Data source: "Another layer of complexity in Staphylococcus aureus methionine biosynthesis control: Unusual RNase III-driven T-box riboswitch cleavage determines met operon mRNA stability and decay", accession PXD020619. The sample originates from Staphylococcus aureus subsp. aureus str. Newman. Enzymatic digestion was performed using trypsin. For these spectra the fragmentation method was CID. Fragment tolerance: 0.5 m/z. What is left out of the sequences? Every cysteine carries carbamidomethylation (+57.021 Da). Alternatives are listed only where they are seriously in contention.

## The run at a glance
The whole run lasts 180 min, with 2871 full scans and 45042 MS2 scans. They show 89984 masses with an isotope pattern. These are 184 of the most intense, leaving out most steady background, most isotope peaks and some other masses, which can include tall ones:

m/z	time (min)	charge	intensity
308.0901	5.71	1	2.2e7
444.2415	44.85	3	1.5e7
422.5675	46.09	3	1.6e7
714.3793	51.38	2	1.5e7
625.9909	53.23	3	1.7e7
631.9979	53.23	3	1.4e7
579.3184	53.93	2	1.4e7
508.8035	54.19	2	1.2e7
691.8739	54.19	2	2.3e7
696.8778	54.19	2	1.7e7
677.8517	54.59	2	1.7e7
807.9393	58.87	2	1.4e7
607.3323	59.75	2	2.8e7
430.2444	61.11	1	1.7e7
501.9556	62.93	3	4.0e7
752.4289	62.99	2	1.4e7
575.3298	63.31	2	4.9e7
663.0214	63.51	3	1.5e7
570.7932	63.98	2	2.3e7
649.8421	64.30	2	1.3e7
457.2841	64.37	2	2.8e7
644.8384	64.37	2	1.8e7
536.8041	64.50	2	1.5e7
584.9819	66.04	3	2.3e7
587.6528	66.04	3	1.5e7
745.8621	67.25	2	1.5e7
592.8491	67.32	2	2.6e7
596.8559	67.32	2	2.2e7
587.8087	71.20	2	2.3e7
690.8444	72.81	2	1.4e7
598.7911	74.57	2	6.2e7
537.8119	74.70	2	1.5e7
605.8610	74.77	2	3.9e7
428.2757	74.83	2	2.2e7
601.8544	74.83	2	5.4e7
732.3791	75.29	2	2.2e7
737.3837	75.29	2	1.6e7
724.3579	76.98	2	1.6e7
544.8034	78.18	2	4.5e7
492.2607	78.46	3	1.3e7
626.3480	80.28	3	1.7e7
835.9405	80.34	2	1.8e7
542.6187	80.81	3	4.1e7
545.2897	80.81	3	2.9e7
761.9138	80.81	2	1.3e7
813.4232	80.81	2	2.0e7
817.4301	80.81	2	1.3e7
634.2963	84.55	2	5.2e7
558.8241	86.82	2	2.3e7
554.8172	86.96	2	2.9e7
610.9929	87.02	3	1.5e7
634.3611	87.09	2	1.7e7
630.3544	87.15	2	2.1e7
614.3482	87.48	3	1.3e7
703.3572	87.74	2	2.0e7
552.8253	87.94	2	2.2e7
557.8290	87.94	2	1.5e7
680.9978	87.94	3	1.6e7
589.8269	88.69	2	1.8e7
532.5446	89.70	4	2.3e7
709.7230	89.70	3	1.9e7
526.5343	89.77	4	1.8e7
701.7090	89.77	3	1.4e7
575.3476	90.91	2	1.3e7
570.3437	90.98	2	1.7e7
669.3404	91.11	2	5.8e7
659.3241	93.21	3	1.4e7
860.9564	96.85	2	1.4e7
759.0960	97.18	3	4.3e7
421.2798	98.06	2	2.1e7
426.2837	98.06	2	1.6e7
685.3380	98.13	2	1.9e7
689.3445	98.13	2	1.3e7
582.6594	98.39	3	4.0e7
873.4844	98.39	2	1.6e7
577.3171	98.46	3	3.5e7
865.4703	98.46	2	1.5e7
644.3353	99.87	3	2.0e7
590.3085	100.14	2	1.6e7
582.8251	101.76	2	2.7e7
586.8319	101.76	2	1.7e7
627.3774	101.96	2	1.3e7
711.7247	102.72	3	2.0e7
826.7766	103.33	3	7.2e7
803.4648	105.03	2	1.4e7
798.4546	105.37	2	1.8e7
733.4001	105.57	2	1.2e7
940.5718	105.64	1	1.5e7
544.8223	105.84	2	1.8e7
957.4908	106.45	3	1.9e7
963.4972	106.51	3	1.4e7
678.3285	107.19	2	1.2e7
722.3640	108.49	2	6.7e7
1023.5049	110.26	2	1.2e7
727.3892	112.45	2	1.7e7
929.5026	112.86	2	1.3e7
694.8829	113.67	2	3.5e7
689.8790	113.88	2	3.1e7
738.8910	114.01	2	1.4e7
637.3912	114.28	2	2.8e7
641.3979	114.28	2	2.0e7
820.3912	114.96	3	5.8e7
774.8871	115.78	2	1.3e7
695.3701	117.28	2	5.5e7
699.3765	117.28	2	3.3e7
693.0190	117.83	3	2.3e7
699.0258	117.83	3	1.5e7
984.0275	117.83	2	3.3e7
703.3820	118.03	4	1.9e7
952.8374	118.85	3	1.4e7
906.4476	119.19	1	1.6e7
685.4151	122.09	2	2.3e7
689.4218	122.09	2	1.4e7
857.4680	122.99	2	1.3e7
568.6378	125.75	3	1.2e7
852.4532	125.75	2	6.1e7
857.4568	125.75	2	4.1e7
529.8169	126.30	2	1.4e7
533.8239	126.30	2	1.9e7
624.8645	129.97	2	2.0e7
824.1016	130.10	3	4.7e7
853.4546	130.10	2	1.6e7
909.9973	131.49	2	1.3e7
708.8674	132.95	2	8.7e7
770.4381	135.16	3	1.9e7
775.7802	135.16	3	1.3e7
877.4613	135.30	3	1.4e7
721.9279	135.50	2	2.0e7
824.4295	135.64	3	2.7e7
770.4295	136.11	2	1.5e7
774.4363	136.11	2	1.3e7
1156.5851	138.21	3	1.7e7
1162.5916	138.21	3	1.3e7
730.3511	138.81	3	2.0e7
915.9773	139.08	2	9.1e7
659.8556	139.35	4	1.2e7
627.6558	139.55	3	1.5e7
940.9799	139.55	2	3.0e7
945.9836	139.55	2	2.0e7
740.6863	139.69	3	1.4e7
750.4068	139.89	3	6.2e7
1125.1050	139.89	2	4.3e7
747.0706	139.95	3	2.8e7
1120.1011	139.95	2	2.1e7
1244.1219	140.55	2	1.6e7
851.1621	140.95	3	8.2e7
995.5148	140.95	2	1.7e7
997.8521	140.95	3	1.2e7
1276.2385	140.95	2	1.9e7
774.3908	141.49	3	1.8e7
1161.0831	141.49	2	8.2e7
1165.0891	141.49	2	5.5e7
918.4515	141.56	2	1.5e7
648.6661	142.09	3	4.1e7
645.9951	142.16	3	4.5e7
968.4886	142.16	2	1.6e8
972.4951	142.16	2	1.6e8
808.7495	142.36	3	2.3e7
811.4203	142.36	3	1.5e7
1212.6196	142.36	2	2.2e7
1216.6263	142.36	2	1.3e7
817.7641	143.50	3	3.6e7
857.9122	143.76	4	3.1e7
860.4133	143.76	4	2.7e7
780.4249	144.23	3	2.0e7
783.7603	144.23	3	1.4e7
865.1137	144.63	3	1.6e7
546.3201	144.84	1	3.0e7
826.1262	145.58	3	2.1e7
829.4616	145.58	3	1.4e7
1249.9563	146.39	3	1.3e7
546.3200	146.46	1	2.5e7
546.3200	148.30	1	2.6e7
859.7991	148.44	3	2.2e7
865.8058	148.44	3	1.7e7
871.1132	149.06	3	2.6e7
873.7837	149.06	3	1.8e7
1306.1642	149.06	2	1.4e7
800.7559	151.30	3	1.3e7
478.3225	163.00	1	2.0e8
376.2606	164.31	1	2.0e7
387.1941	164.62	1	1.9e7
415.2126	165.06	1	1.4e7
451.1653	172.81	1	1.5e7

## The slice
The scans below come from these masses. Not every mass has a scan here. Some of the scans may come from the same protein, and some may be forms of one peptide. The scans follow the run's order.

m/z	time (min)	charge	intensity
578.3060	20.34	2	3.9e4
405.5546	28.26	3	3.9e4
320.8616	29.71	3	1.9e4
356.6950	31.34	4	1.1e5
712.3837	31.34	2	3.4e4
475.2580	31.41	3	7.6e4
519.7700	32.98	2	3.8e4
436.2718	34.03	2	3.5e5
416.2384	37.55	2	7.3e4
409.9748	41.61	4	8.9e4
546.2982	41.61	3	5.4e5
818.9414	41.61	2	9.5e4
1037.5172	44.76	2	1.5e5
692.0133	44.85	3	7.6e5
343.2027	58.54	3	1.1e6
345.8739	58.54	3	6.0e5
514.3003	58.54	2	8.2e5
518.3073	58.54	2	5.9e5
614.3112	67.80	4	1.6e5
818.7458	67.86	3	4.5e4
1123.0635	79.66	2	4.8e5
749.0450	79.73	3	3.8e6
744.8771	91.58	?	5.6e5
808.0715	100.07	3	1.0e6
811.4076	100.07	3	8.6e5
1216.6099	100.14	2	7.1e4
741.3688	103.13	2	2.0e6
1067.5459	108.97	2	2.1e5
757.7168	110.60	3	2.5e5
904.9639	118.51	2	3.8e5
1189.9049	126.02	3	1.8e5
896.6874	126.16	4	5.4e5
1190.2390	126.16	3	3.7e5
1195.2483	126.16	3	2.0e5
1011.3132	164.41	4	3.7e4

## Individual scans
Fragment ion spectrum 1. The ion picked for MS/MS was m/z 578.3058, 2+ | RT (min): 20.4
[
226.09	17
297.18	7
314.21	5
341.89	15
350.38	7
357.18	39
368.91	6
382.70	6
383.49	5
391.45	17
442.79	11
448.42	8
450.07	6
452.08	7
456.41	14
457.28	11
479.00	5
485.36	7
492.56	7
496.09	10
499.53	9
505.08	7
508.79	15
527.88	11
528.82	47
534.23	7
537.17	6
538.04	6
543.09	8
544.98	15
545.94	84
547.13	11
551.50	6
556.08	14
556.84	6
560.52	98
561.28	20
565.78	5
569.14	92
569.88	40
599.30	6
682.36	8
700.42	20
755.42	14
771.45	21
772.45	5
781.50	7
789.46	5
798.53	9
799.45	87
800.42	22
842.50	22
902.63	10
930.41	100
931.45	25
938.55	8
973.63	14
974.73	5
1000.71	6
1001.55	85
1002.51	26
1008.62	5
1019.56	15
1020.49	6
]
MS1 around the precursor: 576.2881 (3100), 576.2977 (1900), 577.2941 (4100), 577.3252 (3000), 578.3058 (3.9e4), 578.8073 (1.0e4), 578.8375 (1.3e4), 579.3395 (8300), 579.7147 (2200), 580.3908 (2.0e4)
Ion assignments: 226.09: y2+, 357.18: y3+, 456.41: y4+, 842.50: y8+, 1008.62: y9+, 314.21: b2+, 485.36: b4+, 599.30: b5+, 700.42: b6+, 799.45: b7+, 930.41: b8+, 1001.55: b9+, 297.18: b2-NH3+, 682.36: b6-H2O+, 781.50: b7-H2O+, 771.45: a7+, 569.14: precursor-H2O++, 800.42: b7+ M+1, 931.45: b8+ M+1, 1002.51: b9+ M+1
Peptide candidates: {"FR[+10.0083]GNNTVMAK[+8.0142]": "99%"}

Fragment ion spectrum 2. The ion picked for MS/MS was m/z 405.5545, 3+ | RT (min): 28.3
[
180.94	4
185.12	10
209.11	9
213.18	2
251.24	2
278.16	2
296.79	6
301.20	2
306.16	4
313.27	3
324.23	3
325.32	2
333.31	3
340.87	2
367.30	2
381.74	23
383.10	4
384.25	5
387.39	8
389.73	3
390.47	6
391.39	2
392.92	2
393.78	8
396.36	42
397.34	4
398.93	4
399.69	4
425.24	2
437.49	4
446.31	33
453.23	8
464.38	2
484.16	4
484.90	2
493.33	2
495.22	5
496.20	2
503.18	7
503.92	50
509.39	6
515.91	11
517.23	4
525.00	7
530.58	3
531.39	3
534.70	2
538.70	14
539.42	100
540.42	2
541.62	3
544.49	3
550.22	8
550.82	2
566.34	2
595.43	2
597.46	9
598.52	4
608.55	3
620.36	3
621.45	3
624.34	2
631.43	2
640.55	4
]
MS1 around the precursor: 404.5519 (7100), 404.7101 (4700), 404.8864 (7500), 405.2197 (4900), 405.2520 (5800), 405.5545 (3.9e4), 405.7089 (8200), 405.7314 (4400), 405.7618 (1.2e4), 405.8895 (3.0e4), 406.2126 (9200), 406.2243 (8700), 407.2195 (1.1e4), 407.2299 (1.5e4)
Ion assignments: 185.12: y1+, 464.38: y3+, 381.74: y6++, 503.92: y8++, 539.42: y9++, 209.11: b2+, 324.23: b3+, 453.23: b4+, 566.34: b5+, 515.91: b9++, 446.31: y7++ or y3-H2O+
Peptide candidates: {"HADELNAIR[+10.0083]R[+10.0083]": "99%"}

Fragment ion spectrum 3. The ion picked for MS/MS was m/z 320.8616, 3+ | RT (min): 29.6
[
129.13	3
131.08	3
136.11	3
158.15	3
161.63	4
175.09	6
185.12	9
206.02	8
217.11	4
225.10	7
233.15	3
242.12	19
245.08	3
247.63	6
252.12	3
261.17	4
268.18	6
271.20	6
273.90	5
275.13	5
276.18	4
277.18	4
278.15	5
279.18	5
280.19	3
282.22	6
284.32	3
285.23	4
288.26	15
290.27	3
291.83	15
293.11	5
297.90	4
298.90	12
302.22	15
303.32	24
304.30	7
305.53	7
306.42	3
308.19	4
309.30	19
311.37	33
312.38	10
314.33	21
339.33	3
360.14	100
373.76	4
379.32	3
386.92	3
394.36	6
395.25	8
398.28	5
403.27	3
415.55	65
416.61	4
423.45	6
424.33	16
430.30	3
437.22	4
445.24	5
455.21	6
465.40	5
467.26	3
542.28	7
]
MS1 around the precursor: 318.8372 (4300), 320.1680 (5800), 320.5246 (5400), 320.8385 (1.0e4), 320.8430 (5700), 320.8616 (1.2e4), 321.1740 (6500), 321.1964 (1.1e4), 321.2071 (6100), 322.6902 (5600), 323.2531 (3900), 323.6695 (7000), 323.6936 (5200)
Ion assignments: 398.28: y4+, 424.33: y8++, 242.12: y2+ or b2+, 360.14: y7++ or b7++
Peptide candidates: {"LQLAHVGSK[+8.0142]": "99%"}

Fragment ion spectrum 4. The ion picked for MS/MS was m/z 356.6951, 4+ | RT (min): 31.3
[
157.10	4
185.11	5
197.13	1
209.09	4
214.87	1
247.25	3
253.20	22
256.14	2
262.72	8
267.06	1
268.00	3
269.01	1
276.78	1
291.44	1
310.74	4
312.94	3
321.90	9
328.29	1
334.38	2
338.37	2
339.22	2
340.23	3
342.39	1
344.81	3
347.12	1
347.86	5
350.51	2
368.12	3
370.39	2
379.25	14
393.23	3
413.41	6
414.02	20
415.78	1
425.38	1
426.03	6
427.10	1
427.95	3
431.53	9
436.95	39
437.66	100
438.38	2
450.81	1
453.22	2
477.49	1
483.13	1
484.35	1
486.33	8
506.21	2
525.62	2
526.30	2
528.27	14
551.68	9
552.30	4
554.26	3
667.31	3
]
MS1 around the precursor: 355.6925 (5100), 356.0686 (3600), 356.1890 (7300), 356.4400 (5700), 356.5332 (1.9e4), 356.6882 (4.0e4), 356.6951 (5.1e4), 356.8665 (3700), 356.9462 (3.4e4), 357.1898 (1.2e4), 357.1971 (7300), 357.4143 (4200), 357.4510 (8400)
Ion assignments: 393.23: y3+, 321.90: y5++, 379.25: y6++, 253.20: y6+++, 436.95: y7++, 486.33: y8++, 551.68: y9++, 437.66: y11+++, 552.30: b5+, 667.31: b6+, 334.38: b6++, 157.10: a2+, 414.02: y10+++ or b11+++
Peptide candidates: {"LAHMVDDK[+8.0142]LHAR[+10.0083]": "99%"}

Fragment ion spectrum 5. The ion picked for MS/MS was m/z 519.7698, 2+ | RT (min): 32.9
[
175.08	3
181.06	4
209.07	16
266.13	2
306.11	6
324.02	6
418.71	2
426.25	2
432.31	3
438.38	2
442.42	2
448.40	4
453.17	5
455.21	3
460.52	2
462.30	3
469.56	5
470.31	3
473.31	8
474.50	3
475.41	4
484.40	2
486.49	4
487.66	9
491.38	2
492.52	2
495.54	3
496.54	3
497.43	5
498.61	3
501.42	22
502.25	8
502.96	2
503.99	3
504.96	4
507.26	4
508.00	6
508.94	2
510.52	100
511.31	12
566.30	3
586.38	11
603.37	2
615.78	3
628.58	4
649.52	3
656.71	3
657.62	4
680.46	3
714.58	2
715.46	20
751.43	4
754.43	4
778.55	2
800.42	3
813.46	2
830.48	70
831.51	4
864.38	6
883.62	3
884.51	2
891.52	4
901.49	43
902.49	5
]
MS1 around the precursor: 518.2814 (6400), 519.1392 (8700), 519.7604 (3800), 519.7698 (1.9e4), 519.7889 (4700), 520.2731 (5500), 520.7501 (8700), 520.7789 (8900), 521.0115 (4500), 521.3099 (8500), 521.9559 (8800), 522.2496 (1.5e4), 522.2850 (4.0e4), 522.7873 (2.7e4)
Compared with scan 2, this peptide measures about 176.12 Da lighter. Recurring here: scan 2's b2+, b4+ and b5+.
Ion assignments: 175.08: y1+, 473.31: y4+, 586.38: y5+, 715.46: y6+, 830.48: y7+, 901.49: y8+, 209.07: b2+, 453.17: b4+, 566.30: b5+, 680.46: b6+, 751.43: b7+, 864.38: b8+, 813.46: y7-NH3+, 306.11: b3-H2O+, 181.06: a2+, 510.52: precursor-H2O++, 474.50: y4+ M+1, 831.51: y7+ M+1, 902.49: y8+ M+1
Peptide candidates: {"HADELNAIR": "99%"}

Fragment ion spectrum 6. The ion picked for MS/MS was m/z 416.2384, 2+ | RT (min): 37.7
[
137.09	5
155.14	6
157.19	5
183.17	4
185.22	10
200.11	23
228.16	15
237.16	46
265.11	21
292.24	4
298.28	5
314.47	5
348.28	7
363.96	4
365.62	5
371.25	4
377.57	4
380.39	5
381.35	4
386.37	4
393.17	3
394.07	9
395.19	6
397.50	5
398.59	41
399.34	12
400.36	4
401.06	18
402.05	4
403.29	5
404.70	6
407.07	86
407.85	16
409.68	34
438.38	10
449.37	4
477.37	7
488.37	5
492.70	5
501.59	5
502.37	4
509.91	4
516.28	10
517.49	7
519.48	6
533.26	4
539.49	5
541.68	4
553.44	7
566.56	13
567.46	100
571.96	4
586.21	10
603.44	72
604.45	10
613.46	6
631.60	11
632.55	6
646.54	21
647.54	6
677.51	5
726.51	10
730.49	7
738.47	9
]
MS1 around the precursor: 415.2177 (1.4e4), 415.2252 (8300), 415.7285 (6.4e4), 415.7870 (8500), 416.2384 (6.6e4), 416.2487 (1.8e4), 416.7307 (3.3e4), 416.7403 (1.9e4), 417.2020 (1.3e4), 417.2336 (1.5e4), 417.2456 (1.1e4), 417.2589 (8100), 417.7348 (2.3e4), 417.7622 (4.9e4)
Ion assignments: 155.14: y1+, 438.38: y4+, 567.46: y5+, 730.49: y6+, 265.11: b2+, 394.07: b3+, 677.51: b6+, 237.16: a2+, 407.07: precursor-H2O++
Peptide candidates: {"TYEAIVK[+8.0142]": "90%"}

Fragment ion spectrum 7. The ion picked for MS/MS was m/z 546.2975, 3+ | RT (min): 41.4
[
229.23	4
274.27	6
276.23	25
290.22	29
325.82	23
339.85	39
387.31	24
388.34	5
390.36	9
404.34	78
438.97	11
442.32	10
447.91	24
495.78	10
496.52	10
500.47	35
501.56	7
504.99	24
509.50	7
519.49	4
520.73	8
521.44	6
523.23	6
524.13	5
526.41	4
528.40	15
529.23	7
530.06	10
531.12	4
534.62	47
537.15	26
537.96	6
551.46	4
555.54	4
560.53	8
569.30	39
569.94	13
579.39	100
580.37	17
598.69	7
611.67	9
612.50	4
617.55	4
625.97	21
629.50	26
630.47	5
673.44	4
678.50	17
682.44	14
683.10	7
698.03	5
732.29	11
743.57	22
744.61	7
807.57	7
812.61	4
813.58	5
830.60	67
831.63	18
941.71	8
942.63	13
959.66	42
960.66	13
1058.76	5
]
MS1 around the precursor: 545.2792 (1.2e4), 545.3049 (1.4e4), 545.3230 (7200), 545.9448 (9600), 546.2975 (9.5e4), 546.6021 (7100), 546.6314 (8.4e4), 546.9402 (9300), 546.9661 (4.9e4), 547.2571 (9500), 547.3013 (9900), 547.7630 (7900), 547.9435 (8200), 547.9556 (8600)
Ion assignments: 274.27: y2+, 387.31: y3+, 500.47: y4+, 629.50: y5+, 743.57: y6+, 830.60: y7+, 959.66: y8+, 1058.76: y9+, 530.06: y9++, 442.32: b4+, 579.39: b5+, 290.22: b5++, 678.50: b6+, 339.85: b6++, 807.57: b7+, 404.34: b7++, 447.91: b8++, 504.99: b9++, 569.30: b10++, 625.97: b11++, 682.44: b12++, 732.29: b13++, 812.61: y7-H2O+, 813.58: y7-NH3+, 942.63: y8-NH3+, 438.97: b8-H2O++, 673.44: b12-H2O++, 551.46: a5+, 388.34: y3+ M+1, 501.56: y4+ M+1, 580.37: b5+ M+1, 630.47: y5+ M+1, 744.61: y6+ M+1, 831.63: y7+ M+1, 960.66: y8+ M+1
Peptide candidates: {"GRVEHVESNEILVR": "99%"}

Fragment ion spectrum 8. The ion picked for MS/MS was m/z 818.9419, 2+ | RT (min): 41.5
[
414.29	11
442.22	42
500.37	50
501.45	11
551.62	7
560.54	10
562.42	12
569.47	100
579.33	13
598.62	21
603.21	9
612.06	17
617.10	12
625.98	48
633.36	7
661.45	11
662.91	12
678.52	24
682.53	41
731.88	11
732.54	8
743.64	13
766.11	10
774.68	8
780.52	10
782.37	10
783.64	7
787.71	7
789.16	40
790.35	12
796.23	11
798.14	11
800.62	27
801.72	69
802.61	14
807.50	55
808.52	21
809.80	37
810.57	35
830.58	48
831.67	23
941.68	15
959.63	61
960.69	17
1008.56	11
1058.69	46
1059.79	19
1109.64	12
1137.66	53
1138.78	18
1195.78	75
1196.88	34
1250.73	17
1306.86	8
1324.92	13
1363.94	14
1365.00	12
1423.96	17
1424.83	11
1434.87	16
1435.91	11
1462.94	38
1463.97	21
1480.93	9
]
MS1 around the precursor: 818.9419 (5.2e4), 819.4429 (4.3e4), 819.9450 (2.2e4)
Same neutral mass as scan 7, in a different charge state and at about the same time. Recurring here: scan 7's b10++, b11++, b12++, y4+, y6+, y7+, y8+ and y9+.
Ion assignments: 500.37: y4+, 743.64: y6+, 830.58: y7+, 959.63: y8+, 1058.69: y9+, 1195.78: y10+, 598.62: y10++, 1324.92: y11+, 662.91: y11++, 1423.96: y12+, 442.22: b4+, 579.33: b5+, 678.52: b6+, 807.50: b7+, 1008.56: b9+, 1137.66: b10+, 569.47: b10++, 1250.73: b11+, 625.98: b11++, 1363.94: b12+, 682.53: b12++, 1462.94: b13+, 1306.86: y11-H2O+, 562.42: b5-NH3+, 661.45: b6-NH3+, 414.29: a4+, 1109.64: a10+, 1434.87: a13+, 809.80: precursor-H2O++, 501.45: y4+ M+1, 808.52: b7+ M+1, 831.67: y7+ M+1, 960.69: y8+ M+1, 1059.79: y9+ M+1, 1138.78: b10+ M+1, 1196.88: y10+ M+1, 1365.00: b12+ M+1, 1424.83: y12+ M+1, 1463.97: b13+ M+1
Peptide candidates: {"GRVEHVESNEILVR": "99%"}

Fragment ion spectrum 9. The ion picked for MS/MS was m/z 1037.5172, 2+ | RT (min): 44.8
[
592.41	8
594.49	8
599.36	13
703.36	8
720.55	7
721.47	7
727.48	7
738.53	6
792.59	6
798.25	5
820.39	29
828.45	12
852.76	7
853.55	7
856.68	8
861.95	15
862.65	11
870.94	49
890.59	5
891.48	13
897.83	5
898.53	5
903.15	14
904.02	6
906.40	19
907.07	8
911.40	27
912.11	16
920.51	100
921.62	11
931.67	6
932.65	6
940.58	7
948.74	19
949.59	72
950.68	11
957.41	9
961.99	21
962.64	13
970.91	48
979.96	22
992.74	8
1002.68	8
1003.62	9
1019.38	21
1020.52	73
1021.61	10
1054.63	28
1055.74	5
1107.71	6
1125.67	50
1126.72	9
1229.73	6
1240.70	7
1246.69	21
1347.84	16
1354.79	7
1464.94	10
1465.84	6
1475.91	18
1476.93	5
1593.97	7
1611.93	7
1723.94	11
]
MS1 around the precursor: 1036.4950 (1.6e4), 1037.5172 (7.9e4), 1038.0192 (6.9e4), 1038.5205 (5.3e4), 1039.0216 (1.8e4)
Ion assignments: 599.36: y5+, 727.48: y6+, 828.45: y7+, 957.41: y8+, 1054.63: y9+, 1125.67: y10+, 1240.70: y11+, 1354.79: y12+, 1723.94: y15+, 862.65: y15++, 592.41: b5+, 720.55: b6+, 949.59: b8+, 1020.52: b9+, 1246.69: b11+, 1347.84: b12+, 1475.91: b13+, 738.53: b13++, 1611.93: b14+, 870.94: b15++, 970.91: b17++, 940.58: y8-NH3+, 1107.71: y10-H2O+, 703.36: b6-NH3+, 931.67: b8-H2O+, 1002.68: b9-H2O+, 1003.62: b9-NH3+, 1229.73: b11-NH3+, 1593.97: b14-H2O+, 950.68: b8+ M+1, 1021.61: b9+ M+1, 1055.74: y9+ M+1, 1126.72: y10+ M+1, 1476.93: b13+ M+1
Peptide candidates: {"K[+8.0142]VDLQQNDAPETQK[+8.0142]EVTD": "99%"}

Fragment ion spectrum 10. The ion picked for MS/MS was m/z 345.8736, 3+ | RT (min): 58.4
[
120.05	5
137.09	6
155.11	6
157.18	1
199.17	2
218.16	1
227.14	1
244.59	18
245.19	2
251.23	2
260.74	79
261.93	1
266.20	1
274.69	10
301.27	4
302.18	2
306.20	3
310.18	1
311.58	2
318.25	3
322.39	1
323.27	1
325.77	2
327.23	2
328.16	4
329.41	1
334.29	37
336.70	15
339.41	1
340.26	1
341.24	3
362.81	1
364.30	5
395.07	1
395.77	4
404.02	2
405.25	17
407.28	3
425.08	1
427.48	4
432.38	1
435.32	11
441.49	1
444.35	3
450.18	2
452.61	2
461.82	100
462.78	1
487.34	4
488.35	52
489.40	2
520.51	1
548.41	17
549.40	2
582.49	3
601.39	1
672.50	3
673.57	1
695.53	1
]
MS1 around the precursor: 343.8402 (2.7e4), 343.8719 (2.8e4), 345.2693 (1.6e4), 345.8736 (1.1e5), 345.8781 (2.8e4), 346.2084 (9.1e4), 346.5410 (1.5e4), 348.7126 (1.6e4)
Ion assignments: 155.11: y1+, 341.24: y3+, 488.35: y4+, 244.59: y4++, 301.27: y5++, 672.50: y6+, 336.70: y6++, 405.25: y7++, 461.82: y8++, 364.30: b3+, 435.32: b4+, 548.41: b5+, 274.69: b5++, 199.17: a2+, 120.05: immonium F, 489.40: y4+ M+1, 549.40: b5+ M+1, 673.57: y6+ M+1
Peptide candidates: {"LLHAIFGEK[+8.0142]": "99%"}

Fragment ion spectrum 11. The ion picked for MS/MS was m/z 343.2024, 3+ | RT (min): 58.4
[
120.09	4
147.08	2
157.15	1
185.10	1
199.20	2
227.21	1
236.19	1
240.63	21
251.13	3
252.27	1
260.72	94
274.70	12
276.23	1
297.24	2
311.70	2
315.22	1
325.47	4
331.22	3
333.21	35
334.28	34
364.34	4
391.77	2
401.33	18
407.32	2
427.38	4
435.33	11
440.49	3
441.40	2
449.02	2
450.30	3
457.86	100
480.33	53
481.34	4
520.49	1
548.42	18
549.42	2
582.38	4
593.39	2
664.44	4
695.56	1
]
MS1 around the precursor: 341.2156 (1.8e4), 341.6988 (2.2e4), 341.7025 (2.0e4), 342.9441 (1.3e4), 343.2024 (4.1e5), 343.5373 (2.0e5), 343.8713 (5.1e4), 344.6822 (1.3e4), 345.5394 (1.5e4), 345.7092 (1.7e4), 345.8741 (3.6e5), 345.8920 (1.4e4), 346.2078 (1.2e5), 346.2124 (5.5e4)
Against scan 10, the neutral mass is about 8.01 Da lighter. The peaks in common include that scan's b3+, b4+, b5+ and b5++. Moved by the same mass, divided by the ion's charge: scan 10's y1+ to 147.08, y3+ to 333.21, y4+ to 480.33, y4++ to 240.63, y5++ to 297.24.
Ion assignments: 147.08: y1+, 333.21: y3+, 480.33: y4+, 240.63: y4++, 593.39: y5+, 297.24: y5++, 664.44: y6+, 401.33: y7++, 457.86: y8++, 364.34: b3+, 435.33: b4+, 548.42: b5+, 274.70: b5++, 199.20: a2+, 120.09: immonium F, 481.34: y4+ M+1, 549.42: b5+ M+1
Peptide candidates: {"LLHAIFGEK": "99%"}

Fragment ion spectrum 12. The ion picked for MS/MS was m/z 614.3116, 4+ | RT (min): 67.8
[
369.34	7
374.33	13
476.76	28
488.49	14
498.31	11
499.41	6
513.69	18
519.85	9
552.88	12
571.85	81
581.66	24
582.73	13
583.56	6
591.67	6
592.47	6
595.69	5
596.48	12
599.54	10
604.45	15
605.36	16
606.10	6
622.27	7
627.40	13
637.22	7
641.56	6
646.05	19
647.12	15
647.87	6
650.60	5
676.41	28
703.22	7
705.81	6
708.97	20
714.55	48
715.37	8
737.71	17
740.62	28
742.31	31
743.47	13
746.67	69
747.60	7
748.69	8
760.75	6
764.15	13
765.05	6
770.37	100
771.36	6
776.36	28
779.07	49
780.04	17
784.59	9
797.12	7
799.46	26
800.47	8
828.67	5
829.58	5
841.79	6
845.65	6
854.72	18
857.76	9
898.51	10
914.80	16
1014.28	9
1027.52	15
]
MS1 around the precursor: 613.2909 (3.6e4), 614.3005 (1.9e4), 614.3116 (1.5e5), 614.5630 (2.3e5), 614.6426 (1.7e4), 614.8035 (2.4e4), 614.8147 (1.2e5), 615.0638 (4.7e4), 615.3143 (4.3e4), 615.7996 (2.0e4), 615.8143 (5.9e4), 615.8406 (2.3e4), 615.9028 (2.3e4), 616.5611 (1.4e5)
Ion assignments: 374.33: y6++, 581.66: y10++, 646.05: y11++, 714.55: y12++, 476.76: y12+++, 779.07: y13++, 519.85: y13+++, 828.67: y14++, 571.85: y15+++, 914.80: y16++, 369.34: b3+, 498.31: b4+, 627.40: b5+, 742.31: b6+, 799.46: b7+, 898.51: b8+, 1027.52: b9+, 740.62: b13++, 797.12: b14++, 854.72: b15++, 1014.28: b17++, 708.97: b18+++, 746.67: b19+++, 770.37: b20+++, 552.88: y14+++ or y9++, 743.47: b6+ M+1, 800.47: b7+ M+1
Peptide candidates: {"RLVEEN[+0.9840]GVEHEGELDRYPLAK": "98%"}

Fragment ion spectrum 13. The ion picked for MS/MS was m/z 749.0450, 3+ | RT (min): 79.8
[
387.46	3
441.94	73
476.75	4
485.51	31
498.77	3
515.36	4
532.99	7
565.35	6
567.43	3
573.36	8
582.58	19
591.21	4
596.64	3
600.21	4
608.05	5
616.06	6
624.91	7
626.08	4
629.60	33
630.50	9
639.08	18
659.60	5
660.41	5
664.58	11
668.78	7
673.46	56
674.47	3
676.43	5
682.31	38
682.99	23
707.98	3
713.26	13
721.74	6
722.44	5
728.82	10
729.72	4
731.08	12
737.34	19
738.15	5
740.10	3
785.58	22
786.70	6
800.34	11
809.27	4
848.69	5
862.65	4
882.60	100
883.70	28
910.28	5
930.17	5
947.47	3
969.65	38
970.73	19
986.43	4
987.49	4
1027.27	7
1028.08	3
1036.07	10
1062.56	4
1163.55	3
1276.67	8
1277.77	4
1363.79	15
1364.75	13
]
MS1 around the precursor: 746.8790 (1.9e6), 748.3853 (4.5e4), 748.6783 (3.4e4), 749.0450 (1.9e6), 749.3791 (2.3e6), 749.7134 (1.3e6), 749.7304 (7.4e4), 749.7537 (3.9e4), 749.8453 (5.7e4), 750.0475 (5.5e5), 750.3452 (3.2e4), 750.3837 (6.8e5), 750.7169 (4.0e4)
Ion assignments: 387.46: y3+, 515.36: y4+, 629.60: y5+, 785.58: y7+, 882.60: y8+, 441.94: y8++, 969.65: y9+, 485.51: y9++, 947.47: b8+, 1062.56: b9+, 1163.55: b10+, 582.58: b10++, 1276.67: b11+, 639.08: b11++, 1363.79: b12+, 682.31: b12++, 731.08: b13++, 930.17: b17++, 1036.07: b19++, 573.36: b10-H2O++, 673.46: b12-H2O++, 630.50: y5+ M+1, 786.70: y7+ M+1, 883.70: y8+ M+1, 970.73: y9+ M+1, 1277.77: b11+ M+1, 1364.75: b12+ M+1
Peptide candidates: {"VFNREEGDDTLSPGVNQLVR": "99%"}

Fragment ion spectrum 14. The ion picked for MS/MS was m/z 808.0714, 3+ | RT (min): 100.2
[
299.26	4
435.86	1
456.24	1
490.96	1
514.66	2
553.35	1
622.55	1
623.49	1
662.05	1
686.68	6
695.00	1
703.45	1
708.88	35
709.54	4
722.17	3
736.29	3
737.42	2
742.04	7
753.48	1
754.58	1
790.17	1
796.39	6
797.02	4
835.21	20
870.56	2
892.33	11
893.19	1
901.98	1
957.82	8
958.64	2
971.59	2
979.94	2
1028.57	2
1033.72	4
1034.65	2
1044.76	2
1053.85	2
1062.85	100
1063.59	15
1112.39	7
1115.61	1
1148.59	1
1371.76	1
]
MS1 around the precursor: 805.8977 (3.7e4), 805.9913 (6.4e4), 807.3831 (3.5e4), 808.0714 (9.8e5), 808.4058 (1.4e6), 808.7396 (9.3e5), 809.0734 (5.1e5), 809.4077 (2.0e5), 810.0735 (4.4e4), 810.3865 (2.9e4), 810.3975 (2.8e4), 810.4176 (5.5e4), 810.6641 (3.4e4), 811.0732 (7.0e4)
Ion assignments: 870.56: y8+, 1028.57: y10+, 1371.76: y13+, 686.68: y13++, 722.17: y14++, 835.21: y16++, 892.33: y17++, 957.82: y18++, 1062.85: y20++, 708.88: y20+++, 1112.39: y21++, 742.04: y21+++, 1033.72: b10-H2O+, 1044.76: b20-H2O++, 1034.65: b10-H2O+ M+1
Peptide candidates: {"QAVPLMNPEAPFVGTGMEHVAAR": "99%"}

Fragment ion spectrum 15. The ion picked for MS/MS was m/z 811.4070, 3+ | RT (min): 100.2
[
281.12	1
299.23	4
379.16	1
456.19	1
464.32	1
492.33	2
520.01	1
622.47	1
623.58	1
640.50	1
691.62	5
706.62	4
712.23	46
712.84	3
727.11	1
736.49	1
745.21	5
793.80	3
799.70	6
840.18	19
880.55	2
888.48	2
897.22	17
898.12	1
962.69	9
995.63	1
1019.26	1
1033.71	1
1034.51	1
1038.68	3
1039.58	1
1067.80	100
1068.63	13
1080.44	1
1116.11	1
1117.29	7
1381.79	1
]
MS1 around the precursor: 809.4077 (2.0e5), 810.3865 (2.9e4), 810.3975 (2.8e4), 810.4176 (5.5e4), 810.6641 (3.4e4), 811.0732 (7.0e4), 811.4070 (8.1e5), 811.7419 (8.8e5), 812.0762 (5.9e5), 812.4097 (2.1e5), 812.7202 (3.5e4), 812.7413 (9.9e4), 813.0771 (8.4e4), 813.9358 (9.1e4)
Compared with scan 14, this peptide measures about 10.01 Da heavier. Moved by the same mass, divided by the ion's charge: that scan's y10+ to 1038.68, y13+ to 1381.79, y13++ to 691.62, y16++ to 840.18, y17++ to 897.22.
Ion assignments: 1038.68: y10+, 1381.79: y13+, 691.62: y13++, 840.18: y16++, 897.22: y17++, 962.69: y18++, 1067.80: y20++, 712.23: y20+++, 1117.29: y21++, 745.21: y21+++, 299.23: b3+, 492.33: b5-NH3+, 1039.58: y10+ M+1
Peptide candidates: {"QAVPLMNPEAPFVGTGMEHVAAR[+10.0083]": "90%"}

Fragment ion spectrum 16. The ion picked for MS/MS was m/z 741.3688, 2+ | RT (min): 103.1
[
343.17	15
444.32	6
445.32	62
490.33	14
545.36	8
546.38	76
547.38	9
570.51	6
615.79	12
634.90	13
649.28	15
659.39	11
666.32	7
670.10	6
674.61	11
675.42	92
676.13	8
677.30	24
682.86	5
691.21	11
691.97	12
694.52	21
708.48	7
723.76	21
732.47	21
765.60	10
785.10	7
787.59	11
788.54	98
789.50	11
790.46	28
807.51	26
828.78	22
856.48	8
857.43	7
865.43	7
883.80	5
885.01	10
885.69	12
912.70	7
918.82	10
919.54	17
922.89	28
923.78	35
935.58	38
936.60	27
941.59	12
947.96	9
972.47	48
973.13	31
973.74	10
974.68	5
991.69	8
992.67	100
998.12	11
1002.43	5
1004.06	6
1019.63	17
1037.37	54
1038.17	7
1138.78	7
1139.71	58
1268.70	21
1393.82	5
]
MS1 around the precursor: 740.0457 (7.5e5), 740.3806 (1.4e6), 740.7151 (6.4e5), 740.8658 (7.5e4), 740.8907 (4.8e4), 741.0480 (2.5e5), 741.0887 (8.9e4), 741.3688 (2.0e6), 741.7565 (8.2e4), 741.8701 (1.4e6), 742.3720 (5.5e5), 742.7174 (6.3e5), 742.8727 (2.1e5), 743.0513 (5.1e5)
Ion assignments: 445.32: y3+, 546.38: y4+, 675.42: y5+, 788.54: y6+, 935.58: y7+, 992.67: y8+, 1139.71: y9+, 570.51: y9++, 1268.70: y10+, 634.90: y10++, 691.97: y11++, 343.17: b3+, 490.33: b4+, 547.38: b5+, 694.52: b6+, 807.51: b7+, 677.30: b6-NH3+, 790.46: b7-NH3+, 919.54: b8-NH3+, 1019.63: b9-H2O+, 666.32: a6+, 732.47: precursor-H2O++
Peptide candidates: {"VNEFGFIETPYR[+10.0083]": "99%"}

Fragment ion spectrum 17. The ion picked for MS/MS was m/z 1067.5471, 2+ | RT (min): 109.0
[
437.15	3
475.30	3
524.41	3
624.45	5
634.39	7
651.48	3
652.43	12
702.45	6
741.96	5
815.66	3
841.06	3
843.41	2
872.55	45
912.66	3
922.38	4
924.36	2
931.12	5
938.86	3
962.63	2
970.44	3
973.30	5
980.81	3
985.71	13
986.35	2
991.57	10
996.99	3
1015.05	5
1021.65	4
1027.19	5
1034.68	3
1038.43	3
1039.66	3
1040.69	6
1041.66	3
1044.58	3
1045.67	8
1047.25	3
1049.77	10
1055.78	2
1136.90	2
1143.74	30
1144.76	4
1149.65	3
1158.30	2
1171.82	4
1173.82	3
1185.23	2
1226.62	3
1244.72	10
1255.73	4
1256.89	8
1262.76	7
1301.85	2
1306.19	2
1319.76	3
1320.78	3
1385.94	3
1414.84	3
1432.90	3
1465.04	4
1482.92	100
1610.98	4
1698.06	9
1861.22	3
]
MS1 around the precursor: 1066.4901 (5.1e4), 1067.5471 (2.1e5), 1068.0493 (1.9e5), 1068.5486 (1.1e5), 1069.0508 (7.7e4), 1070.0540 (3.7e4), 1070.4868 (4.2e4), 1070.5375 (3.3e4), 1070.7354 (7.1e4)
Ion assignments: 475.30: y4+, 702.45: y6+, 815.66: y7+, 872.55: y8+, 985.71: y9+, 1143.74: y11+, 1256.89: y12+, 1385.94: y13+, 1482.92: y14+, 1610.98: y15+, 1698.06: y16+, 1861.22: y17+, 931.12: y17++, 437.15: b3+, 524.41: b4+, 652.43: b5+, 991.57: b8+, 1149.65: b10+, 1262.76: b11+, 1319.76: b12+, 1432.90: b13+, 634.39: b5-H2O+, 1044.58: b9-H2O+, 1045.67: b9-NH3+, 1244.72: b11-H2O+, 1301.85: b12-H2O+, 1414.84: b13-H2O+, 624.45: a5+, 1034.68: a9+, 1144.76: y11+ M+1, 1320.78: b12+ M+1
Peptide candidates: {"CIYSQPEIASIGLNIEQAK": "99%"}

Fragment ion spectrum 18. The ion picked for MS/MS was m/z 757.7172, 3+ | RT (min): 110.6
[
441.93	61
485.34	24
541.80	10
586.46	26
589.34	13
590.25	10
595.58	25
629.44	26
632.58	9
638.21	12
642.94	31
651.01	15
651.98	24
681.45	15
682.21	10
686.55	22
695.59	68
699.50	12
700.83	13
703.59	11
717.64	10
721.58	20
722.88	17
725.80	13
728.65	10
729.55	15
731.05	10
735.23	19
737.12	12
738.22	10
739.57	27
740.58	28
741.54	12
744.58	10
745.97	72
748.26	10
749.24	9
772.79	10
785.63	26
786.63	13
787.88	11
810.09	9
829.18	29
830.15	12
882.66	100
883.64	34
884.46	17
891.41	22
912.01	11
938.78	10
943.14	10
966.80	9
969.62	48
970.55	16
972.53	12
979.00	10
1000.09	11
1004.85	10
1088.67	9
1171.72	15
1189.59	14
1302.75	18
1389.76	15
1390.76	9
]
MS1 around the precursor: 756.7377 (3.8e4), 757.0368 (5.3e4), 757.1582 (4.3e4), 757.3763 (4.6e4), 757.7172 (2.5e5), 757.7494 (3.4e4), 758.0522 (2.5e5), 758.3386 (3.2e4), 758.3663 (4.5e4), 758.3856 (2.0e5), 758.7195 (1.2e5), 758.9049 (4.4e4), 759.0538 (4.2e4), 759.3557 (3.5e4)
Ion assignments: 629.44: y5+, 728.65: y6+, 785.63: y7+, 882.66: y8+, 441.93: y8++, 969.62: y9+, 1088.67: b9+, 1189.59: b10+, 595.58: b10++, 1302.75: b11+, 651.98: b11++, 1389.76: b12+, 695.59: b12++, 772.79: b14++, 642.94: b11-H2O++, 686.55: b12-H2O++, 943.14: y17++ or b17++, 786.63: y7+ M+1, 883.64: y8+ M+1, 970.55: y9+ M+1, 1390.76: b12+ M+1
Peptide candidates: {"[+26.0157]-VFNREEGDDTLSPGVNQLVR": "30%"}

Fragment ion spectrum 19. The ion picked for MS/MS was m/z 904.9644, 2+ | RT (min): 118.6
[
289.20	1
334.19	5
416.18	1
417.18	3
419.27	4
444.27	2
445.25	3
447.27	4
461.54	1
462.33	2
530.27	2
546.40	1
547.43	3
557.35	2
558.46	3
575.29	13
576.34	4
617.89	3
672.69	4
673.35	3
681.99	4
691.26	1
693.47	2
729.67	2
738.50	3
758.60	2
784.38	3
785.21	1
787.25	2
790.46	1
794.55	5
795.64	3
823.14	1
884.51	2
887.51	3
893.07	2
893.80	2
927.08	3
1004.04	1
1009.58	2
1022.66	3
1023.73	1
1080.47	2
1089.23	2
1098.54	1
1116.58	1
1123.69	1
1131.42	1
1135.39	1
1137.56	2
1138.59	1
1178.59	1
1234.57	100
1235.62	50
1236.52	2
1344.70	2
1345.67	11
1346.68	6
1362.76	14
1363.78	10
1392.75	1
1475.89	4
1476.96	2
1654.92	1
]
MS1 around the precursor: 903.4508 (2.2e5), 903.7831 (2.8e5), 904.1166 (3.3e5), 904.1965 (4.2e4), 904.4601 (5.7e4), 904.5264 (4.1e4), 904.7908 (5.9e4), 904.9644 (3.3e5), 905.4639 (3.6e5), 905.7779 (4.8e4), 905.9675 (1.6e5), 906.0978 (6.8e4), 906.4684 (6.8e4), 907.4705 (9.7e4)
Ion assignments: 417.18: y3+, 794.55: y6+, 1022.66: y8+, 1137.56: y9+, 1234.57: y10+, 617.89: y10++, 1362.76: y11+, 681.99: y11++, 1475.89: y12+, 738.50: y12++, 334.19: b3+, 447.27: b4+, 575.29: b5+, 787.25: b7+, 1392.75: b12+, 445.25: y7-H2O++, 1345.67: y11-NH3+, 558.46: b5-NH3+, 419.27: a4+, 547.43: a5+, 576.34: b5+ M+1, 795.64: y6+ M+1, 1023.73: y8+ M+1, 1138.59: y9+ M+1, 1235.62: y10+ M+1, 1346.68: y11-NH3+ M+1, 1363.78: y11+ M+1, 1476.96: y12+ M+1
Peptide candidates: {"YGIIQPDDITFEYVK[+8.0142]": "99%"}

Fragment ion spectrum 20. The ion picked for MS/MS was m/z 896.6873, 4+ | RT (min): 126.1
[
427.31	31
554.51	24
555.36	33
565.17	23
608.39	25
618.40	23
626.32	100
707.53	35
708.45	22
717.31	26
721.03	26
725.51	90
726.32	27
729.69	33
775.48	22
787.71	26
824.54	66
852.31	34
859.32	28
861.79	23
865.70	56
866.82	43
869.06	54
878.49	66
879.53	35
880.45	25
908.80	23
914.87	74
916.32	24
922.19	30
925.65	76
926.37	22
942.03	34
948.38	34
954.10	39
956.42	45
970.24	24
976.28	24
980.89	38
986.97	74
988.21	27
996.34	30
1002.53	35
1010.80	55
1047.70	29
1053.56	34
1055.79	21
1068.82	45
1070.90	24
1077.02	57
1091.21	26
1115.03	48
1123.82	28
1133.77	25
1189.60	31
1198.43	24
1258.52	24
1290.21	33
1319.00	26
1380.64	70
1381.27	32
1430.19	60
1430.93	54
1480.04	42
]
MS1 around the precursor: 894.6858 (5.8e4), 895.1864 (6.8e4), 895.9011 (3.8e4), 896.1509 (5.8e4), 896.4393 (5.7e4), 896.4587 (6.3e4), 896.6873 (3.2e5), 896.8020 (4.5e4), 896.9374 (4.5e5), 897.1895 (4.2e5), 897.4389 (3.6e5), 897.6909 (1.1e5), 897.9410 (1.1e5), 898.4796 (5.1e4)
Ion assignments: 427.31: y4+, 555.36: y5+, 626.32: y6+, 725.51: y7+, 824.54: y8+, 1189.60: y11+, 787.71: b14++, 869.06: b15++, 925.65: b16++, 976.28: b17++, 1133.77: b20++, 1198.43: b21++, 1380.64: b24++, 1430.19: b25++, 954.10: b25+++, 1480.04: b26++, 986.97: b26+++, 1010.80: b27+++, 1053.56: b28+++, 1077.02: b29+++, 1115.03: b30+++, 608.39: y6-H2O+, 1002.53: y27+++ or b18-H2O++, 726.32: y7+ M+1
Peptide candidates: {"K[+8.0142]VDLDTHAITDQIDYLTADEEDSYVVAQANSK[+8.0142]": "99%"}

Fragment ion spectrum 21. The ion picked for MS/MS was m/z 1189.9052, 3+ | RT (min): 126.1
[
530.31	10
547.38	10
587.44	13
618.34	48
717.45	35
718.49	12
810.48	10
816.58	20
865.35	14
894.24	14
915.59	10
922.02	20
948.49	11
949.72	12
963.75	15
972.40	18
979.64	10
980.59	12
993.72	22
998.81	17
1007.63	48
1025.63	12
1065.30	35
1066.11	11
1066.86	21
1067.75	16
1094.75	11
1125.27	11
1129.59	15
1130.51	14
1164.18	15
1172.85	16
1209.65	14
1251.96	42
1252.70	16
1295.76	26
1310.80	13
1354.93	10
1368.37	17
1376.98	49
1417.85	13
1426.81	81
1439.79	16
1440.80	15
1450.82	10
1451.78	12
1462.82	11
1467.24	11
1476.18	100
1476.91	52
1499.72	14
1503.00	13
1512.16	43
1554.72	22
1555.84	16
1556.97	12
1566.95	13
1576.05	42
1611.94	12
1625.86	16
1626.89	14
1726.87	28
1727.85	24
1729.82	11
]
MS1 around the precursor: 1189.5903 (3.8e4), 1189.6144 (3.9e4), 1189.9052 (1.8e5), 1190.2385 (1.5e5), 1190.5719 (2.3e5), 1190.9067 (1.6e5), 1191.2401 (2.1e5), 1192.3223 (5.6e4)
Ion assignments: 547.38: y5+, 618.34: y6+, 717.45: y7+, 816.58: y8+, 979.64: y9+, 1310.80: y12+, 1439.79: y13+, 1554.72: y14+, 1625.86: y15+, 1726.87: y16+, 993.72: b9+, 1094.75: b10+, 1209.65: b11+, 1450.82: b13+, 865.35: b15++, 972.40: b17++, 1007.63: b18++, 1065.30: b19++, 1129.59: b20++, 1251.96: b22++, 1376.98: b24++, 1476.18: b26++, 530.31: y5-NH3+, 998.81: b18-H2O++, 718.49: y7+ M+1, 1440.80: y13+ M+1, 1555.84: y14+ M+1, 1626.89: y15+ M+1, 1727.85: y16+ M+1
Peptide candidates: {"KVDLDTHAITDQIDYLTADEEDSYVVAQANSK": "99%"}

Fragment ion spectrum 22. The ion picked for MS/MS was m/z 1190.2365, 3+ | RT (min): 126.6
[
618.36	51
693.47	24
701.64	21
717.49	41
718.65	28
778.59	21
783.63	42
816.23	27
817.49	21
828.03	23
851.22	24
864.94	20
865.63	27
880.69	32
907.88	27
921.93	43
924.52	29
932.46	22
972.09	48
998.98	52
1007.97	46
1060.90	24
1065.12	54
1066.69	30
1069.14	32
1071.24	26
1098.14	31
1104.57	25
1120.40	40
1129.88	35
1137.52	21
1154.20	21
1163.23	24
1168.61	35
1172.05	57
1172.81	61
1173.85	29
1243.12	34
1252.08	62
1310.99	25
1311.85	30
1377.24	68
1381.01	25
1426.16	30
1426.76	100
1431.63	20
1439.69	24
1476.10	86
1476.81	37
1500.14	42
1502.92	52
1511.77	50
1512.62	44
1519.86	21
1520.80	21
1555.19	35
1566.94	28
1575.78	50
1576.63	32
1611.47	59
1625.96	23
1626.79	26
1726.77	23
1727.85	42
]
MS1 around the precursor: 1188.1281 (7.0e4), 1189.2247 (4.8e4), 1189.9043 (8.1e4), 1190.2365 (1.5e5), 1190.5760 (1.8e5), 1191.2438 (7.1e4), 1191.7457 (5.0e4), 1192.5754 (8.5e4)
Against scan 21, this peptide measures about 0.99 Da heavier. Recurring here: scan 21's b24++, b26++, y6+, y7+, y8+, y13+, y15+ and y16+.
Ion assignments: 618.36: y6+, 717.49: y7+, 816.23: y8+, 1066.69: y10+, 1439.69: y13+, 1625.96: y15+, 1726.77: y16+, 1381.01: y25++, 1500.14: y27++, 865.63: b15++, 921.93: b16++, 1007.97: b18++, 1129.88: b20++, 1252.08: b22++, 1377.24: b24++, 1426.76: b25++, 1476.10: b26++, 1511.77: b27++, 1575.78: b28++, 1611.47: b29++, 1566.94: b14+ or b28-H2O++, 1626.79: y15+ M+1
Peptide candidates: {"KVDLDTHAITDQ[+0.9840]IDYLTADEEDSYVVAQANSK": "75%"}

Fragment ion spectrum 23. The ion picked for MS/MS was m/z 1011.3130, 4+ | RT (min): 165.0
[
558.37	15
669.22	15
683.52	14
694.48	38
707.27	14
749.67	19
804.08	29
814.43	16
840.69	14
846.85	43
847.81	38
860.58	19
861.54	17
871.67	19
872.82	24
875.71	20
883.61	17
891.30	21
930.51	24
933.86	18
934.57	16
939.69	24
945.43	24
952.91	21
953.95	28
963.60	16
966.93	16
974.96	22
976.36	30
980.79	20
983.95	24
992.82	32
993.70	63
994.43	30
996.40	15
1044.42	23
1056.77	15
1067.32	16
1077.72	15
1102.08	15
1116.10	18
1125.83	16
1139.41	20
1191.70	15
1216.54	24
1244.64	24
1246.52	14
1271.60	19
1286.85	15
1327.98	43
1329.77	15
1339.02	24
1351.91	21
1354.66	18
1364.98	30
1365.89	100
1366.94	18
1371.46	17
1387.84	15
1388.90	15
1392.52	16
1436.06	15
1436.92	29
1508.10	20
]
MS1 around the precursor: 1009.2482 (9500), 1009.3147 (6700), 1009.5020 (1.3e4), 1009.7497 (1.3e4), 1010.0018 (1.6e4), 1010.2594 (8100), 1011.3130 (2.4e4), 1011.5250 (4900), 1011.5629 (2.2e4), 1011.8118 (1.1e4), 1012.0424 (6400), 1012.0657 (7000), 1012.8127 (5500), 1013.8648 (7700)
Ion assignments: nothing assigned
Peptide candidates: unassigned

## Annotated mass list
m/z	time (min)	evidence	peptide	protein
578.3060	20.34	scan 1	FR[+10.0083]GNNTVMAK[+8.0142]	rpoB
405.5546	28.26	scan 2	HADELNAIR[+10.0083]R[+10.0083]	nrdR
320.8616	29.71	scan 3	LQLAHVGSK[+8.0142]	lpdA
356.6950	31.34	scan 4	LAHMVDDK[+8.0142]LHAR[+10.0083]	rpoB
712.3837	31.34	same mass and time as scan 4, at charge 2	LAHMVDDK[+8.0142]LHAR[+10.0083]	rpoB
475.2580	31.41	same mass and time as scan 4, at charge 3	LAHMVDDK[+8.0142]LHAR[+10.0083]	rpoB
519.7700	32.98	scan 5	HADELNAIR	nrdR
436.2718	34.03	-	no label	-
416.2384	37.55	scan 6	TYEAIVK[+8.0142]	rpoB
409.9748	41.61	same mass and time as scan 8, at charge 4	GRVEHVESNEILVR	rpoB
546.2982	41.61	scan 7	GRVEHVESNEILVR	rpoB
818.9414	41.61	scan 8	GRVEHVESNEILVR	rpoB
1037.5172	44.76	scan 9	K[+8.0142]VDLQQNDAPETQK[+8.0142]EVTD	rpoB
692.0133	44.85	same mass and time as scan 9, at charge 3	K[+8.0142]VDLQQNDAPETQK[+8.0142]EVTD	rpoB
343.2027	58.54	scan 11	LLHAIFGEK	rpoB
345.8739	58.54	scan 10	LLHAIFGEK[+8.0142]	rpoB
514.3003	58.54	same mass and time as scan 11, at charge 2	LLHAIFGEK	rpoB
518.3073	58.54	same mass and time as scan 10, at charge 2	LLHAIFGEK[+8.0142]	rpoB
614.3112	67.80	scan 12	RLVEEN[+0.9840]GVEHEGELDRYPLAK	rpoB
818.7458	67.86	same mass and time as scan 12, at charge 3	RLVEEN[+0.9840]GVEHEGELDRYPLAK	rpoB
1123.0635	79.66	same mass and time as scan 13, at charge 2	VFNREEGDDTLSPGVNQLVR	rpoB
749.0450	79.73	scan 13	VFNREEGDDTLSPGVNQLVR	rpoB
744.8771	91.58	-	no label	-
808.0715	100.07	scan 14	QAVPLMNPEAPFVGTGMEHVAAR	rpoB
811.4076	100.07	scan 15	QAVPLMNPEAPFVGTGMEHVAAR[+10.0083]	rpoB
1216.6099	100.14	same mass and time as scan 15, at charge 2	QAVPLMNPEAPFVGTGMEHVAAR[+10.0083]	rpoB
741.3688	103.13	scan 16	VNEFGFIETPYR[+10.0083]	rpoB
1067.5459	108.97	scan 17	CIYSQPEIASIGLNIEQAK	lpdA
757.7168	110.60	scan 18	[+26.0157]-VFNREEGDDTLSPGVNQLVR (only a guess)	rpoB, if the peptide is right
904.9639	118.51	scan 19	YGIIQPDDITFEYVK[+8.0142]	leuC
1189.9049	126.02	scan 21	KVDLDTHAITDQIDYLTADEEDSYVVAQANSK	rpoB
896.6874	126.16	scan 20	K[+8.0142]VDLDTHAITDQIDYLTADEEDSYVVAQANSK[+8.0142]	rpoB
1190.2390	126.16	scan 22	KVDLDTHAITDQ[+0.9840]IDYLTADEEDSYVVAQANSK (uncertain)	rpoB, if the peptide is right
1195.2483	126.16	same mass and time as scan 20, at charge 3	K[+8.0142]VDLDTHAITDQIDYLTADEEDSYVVAQANSK[+8.0142]	rpoB
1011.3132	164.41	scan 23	no label	-

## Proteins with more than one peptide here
- Scans 1, 4, 6, 7, 8, 9, 10, 11, 12, 13, 14, 15, 16, 20 and 21: 11 peptides of DNA-directed RNA polymerase subunit beta (rpoB, A6QEJ4). These scans cover residues 536-579, 595-604, 645-667, 679-713, 859-867, 891-910, 1040-1051, 1109-1115 and 1166-1183 of its 1183 residues. Scans 18 and 22 may belong here too.
- Scans 2 and 5: 2 peptides of Transcriptional repressor NrdR (nrdR, A6QHL9). These scans cover residues 18-27 of its 156 residues.
- Scans 3 and 17: 2 peptides of Dihydrolipoyl dehydrogenase (lpdA, A0A0H3K8R2). These scans cover residues 322-330 and 355-373 of its 473 residues.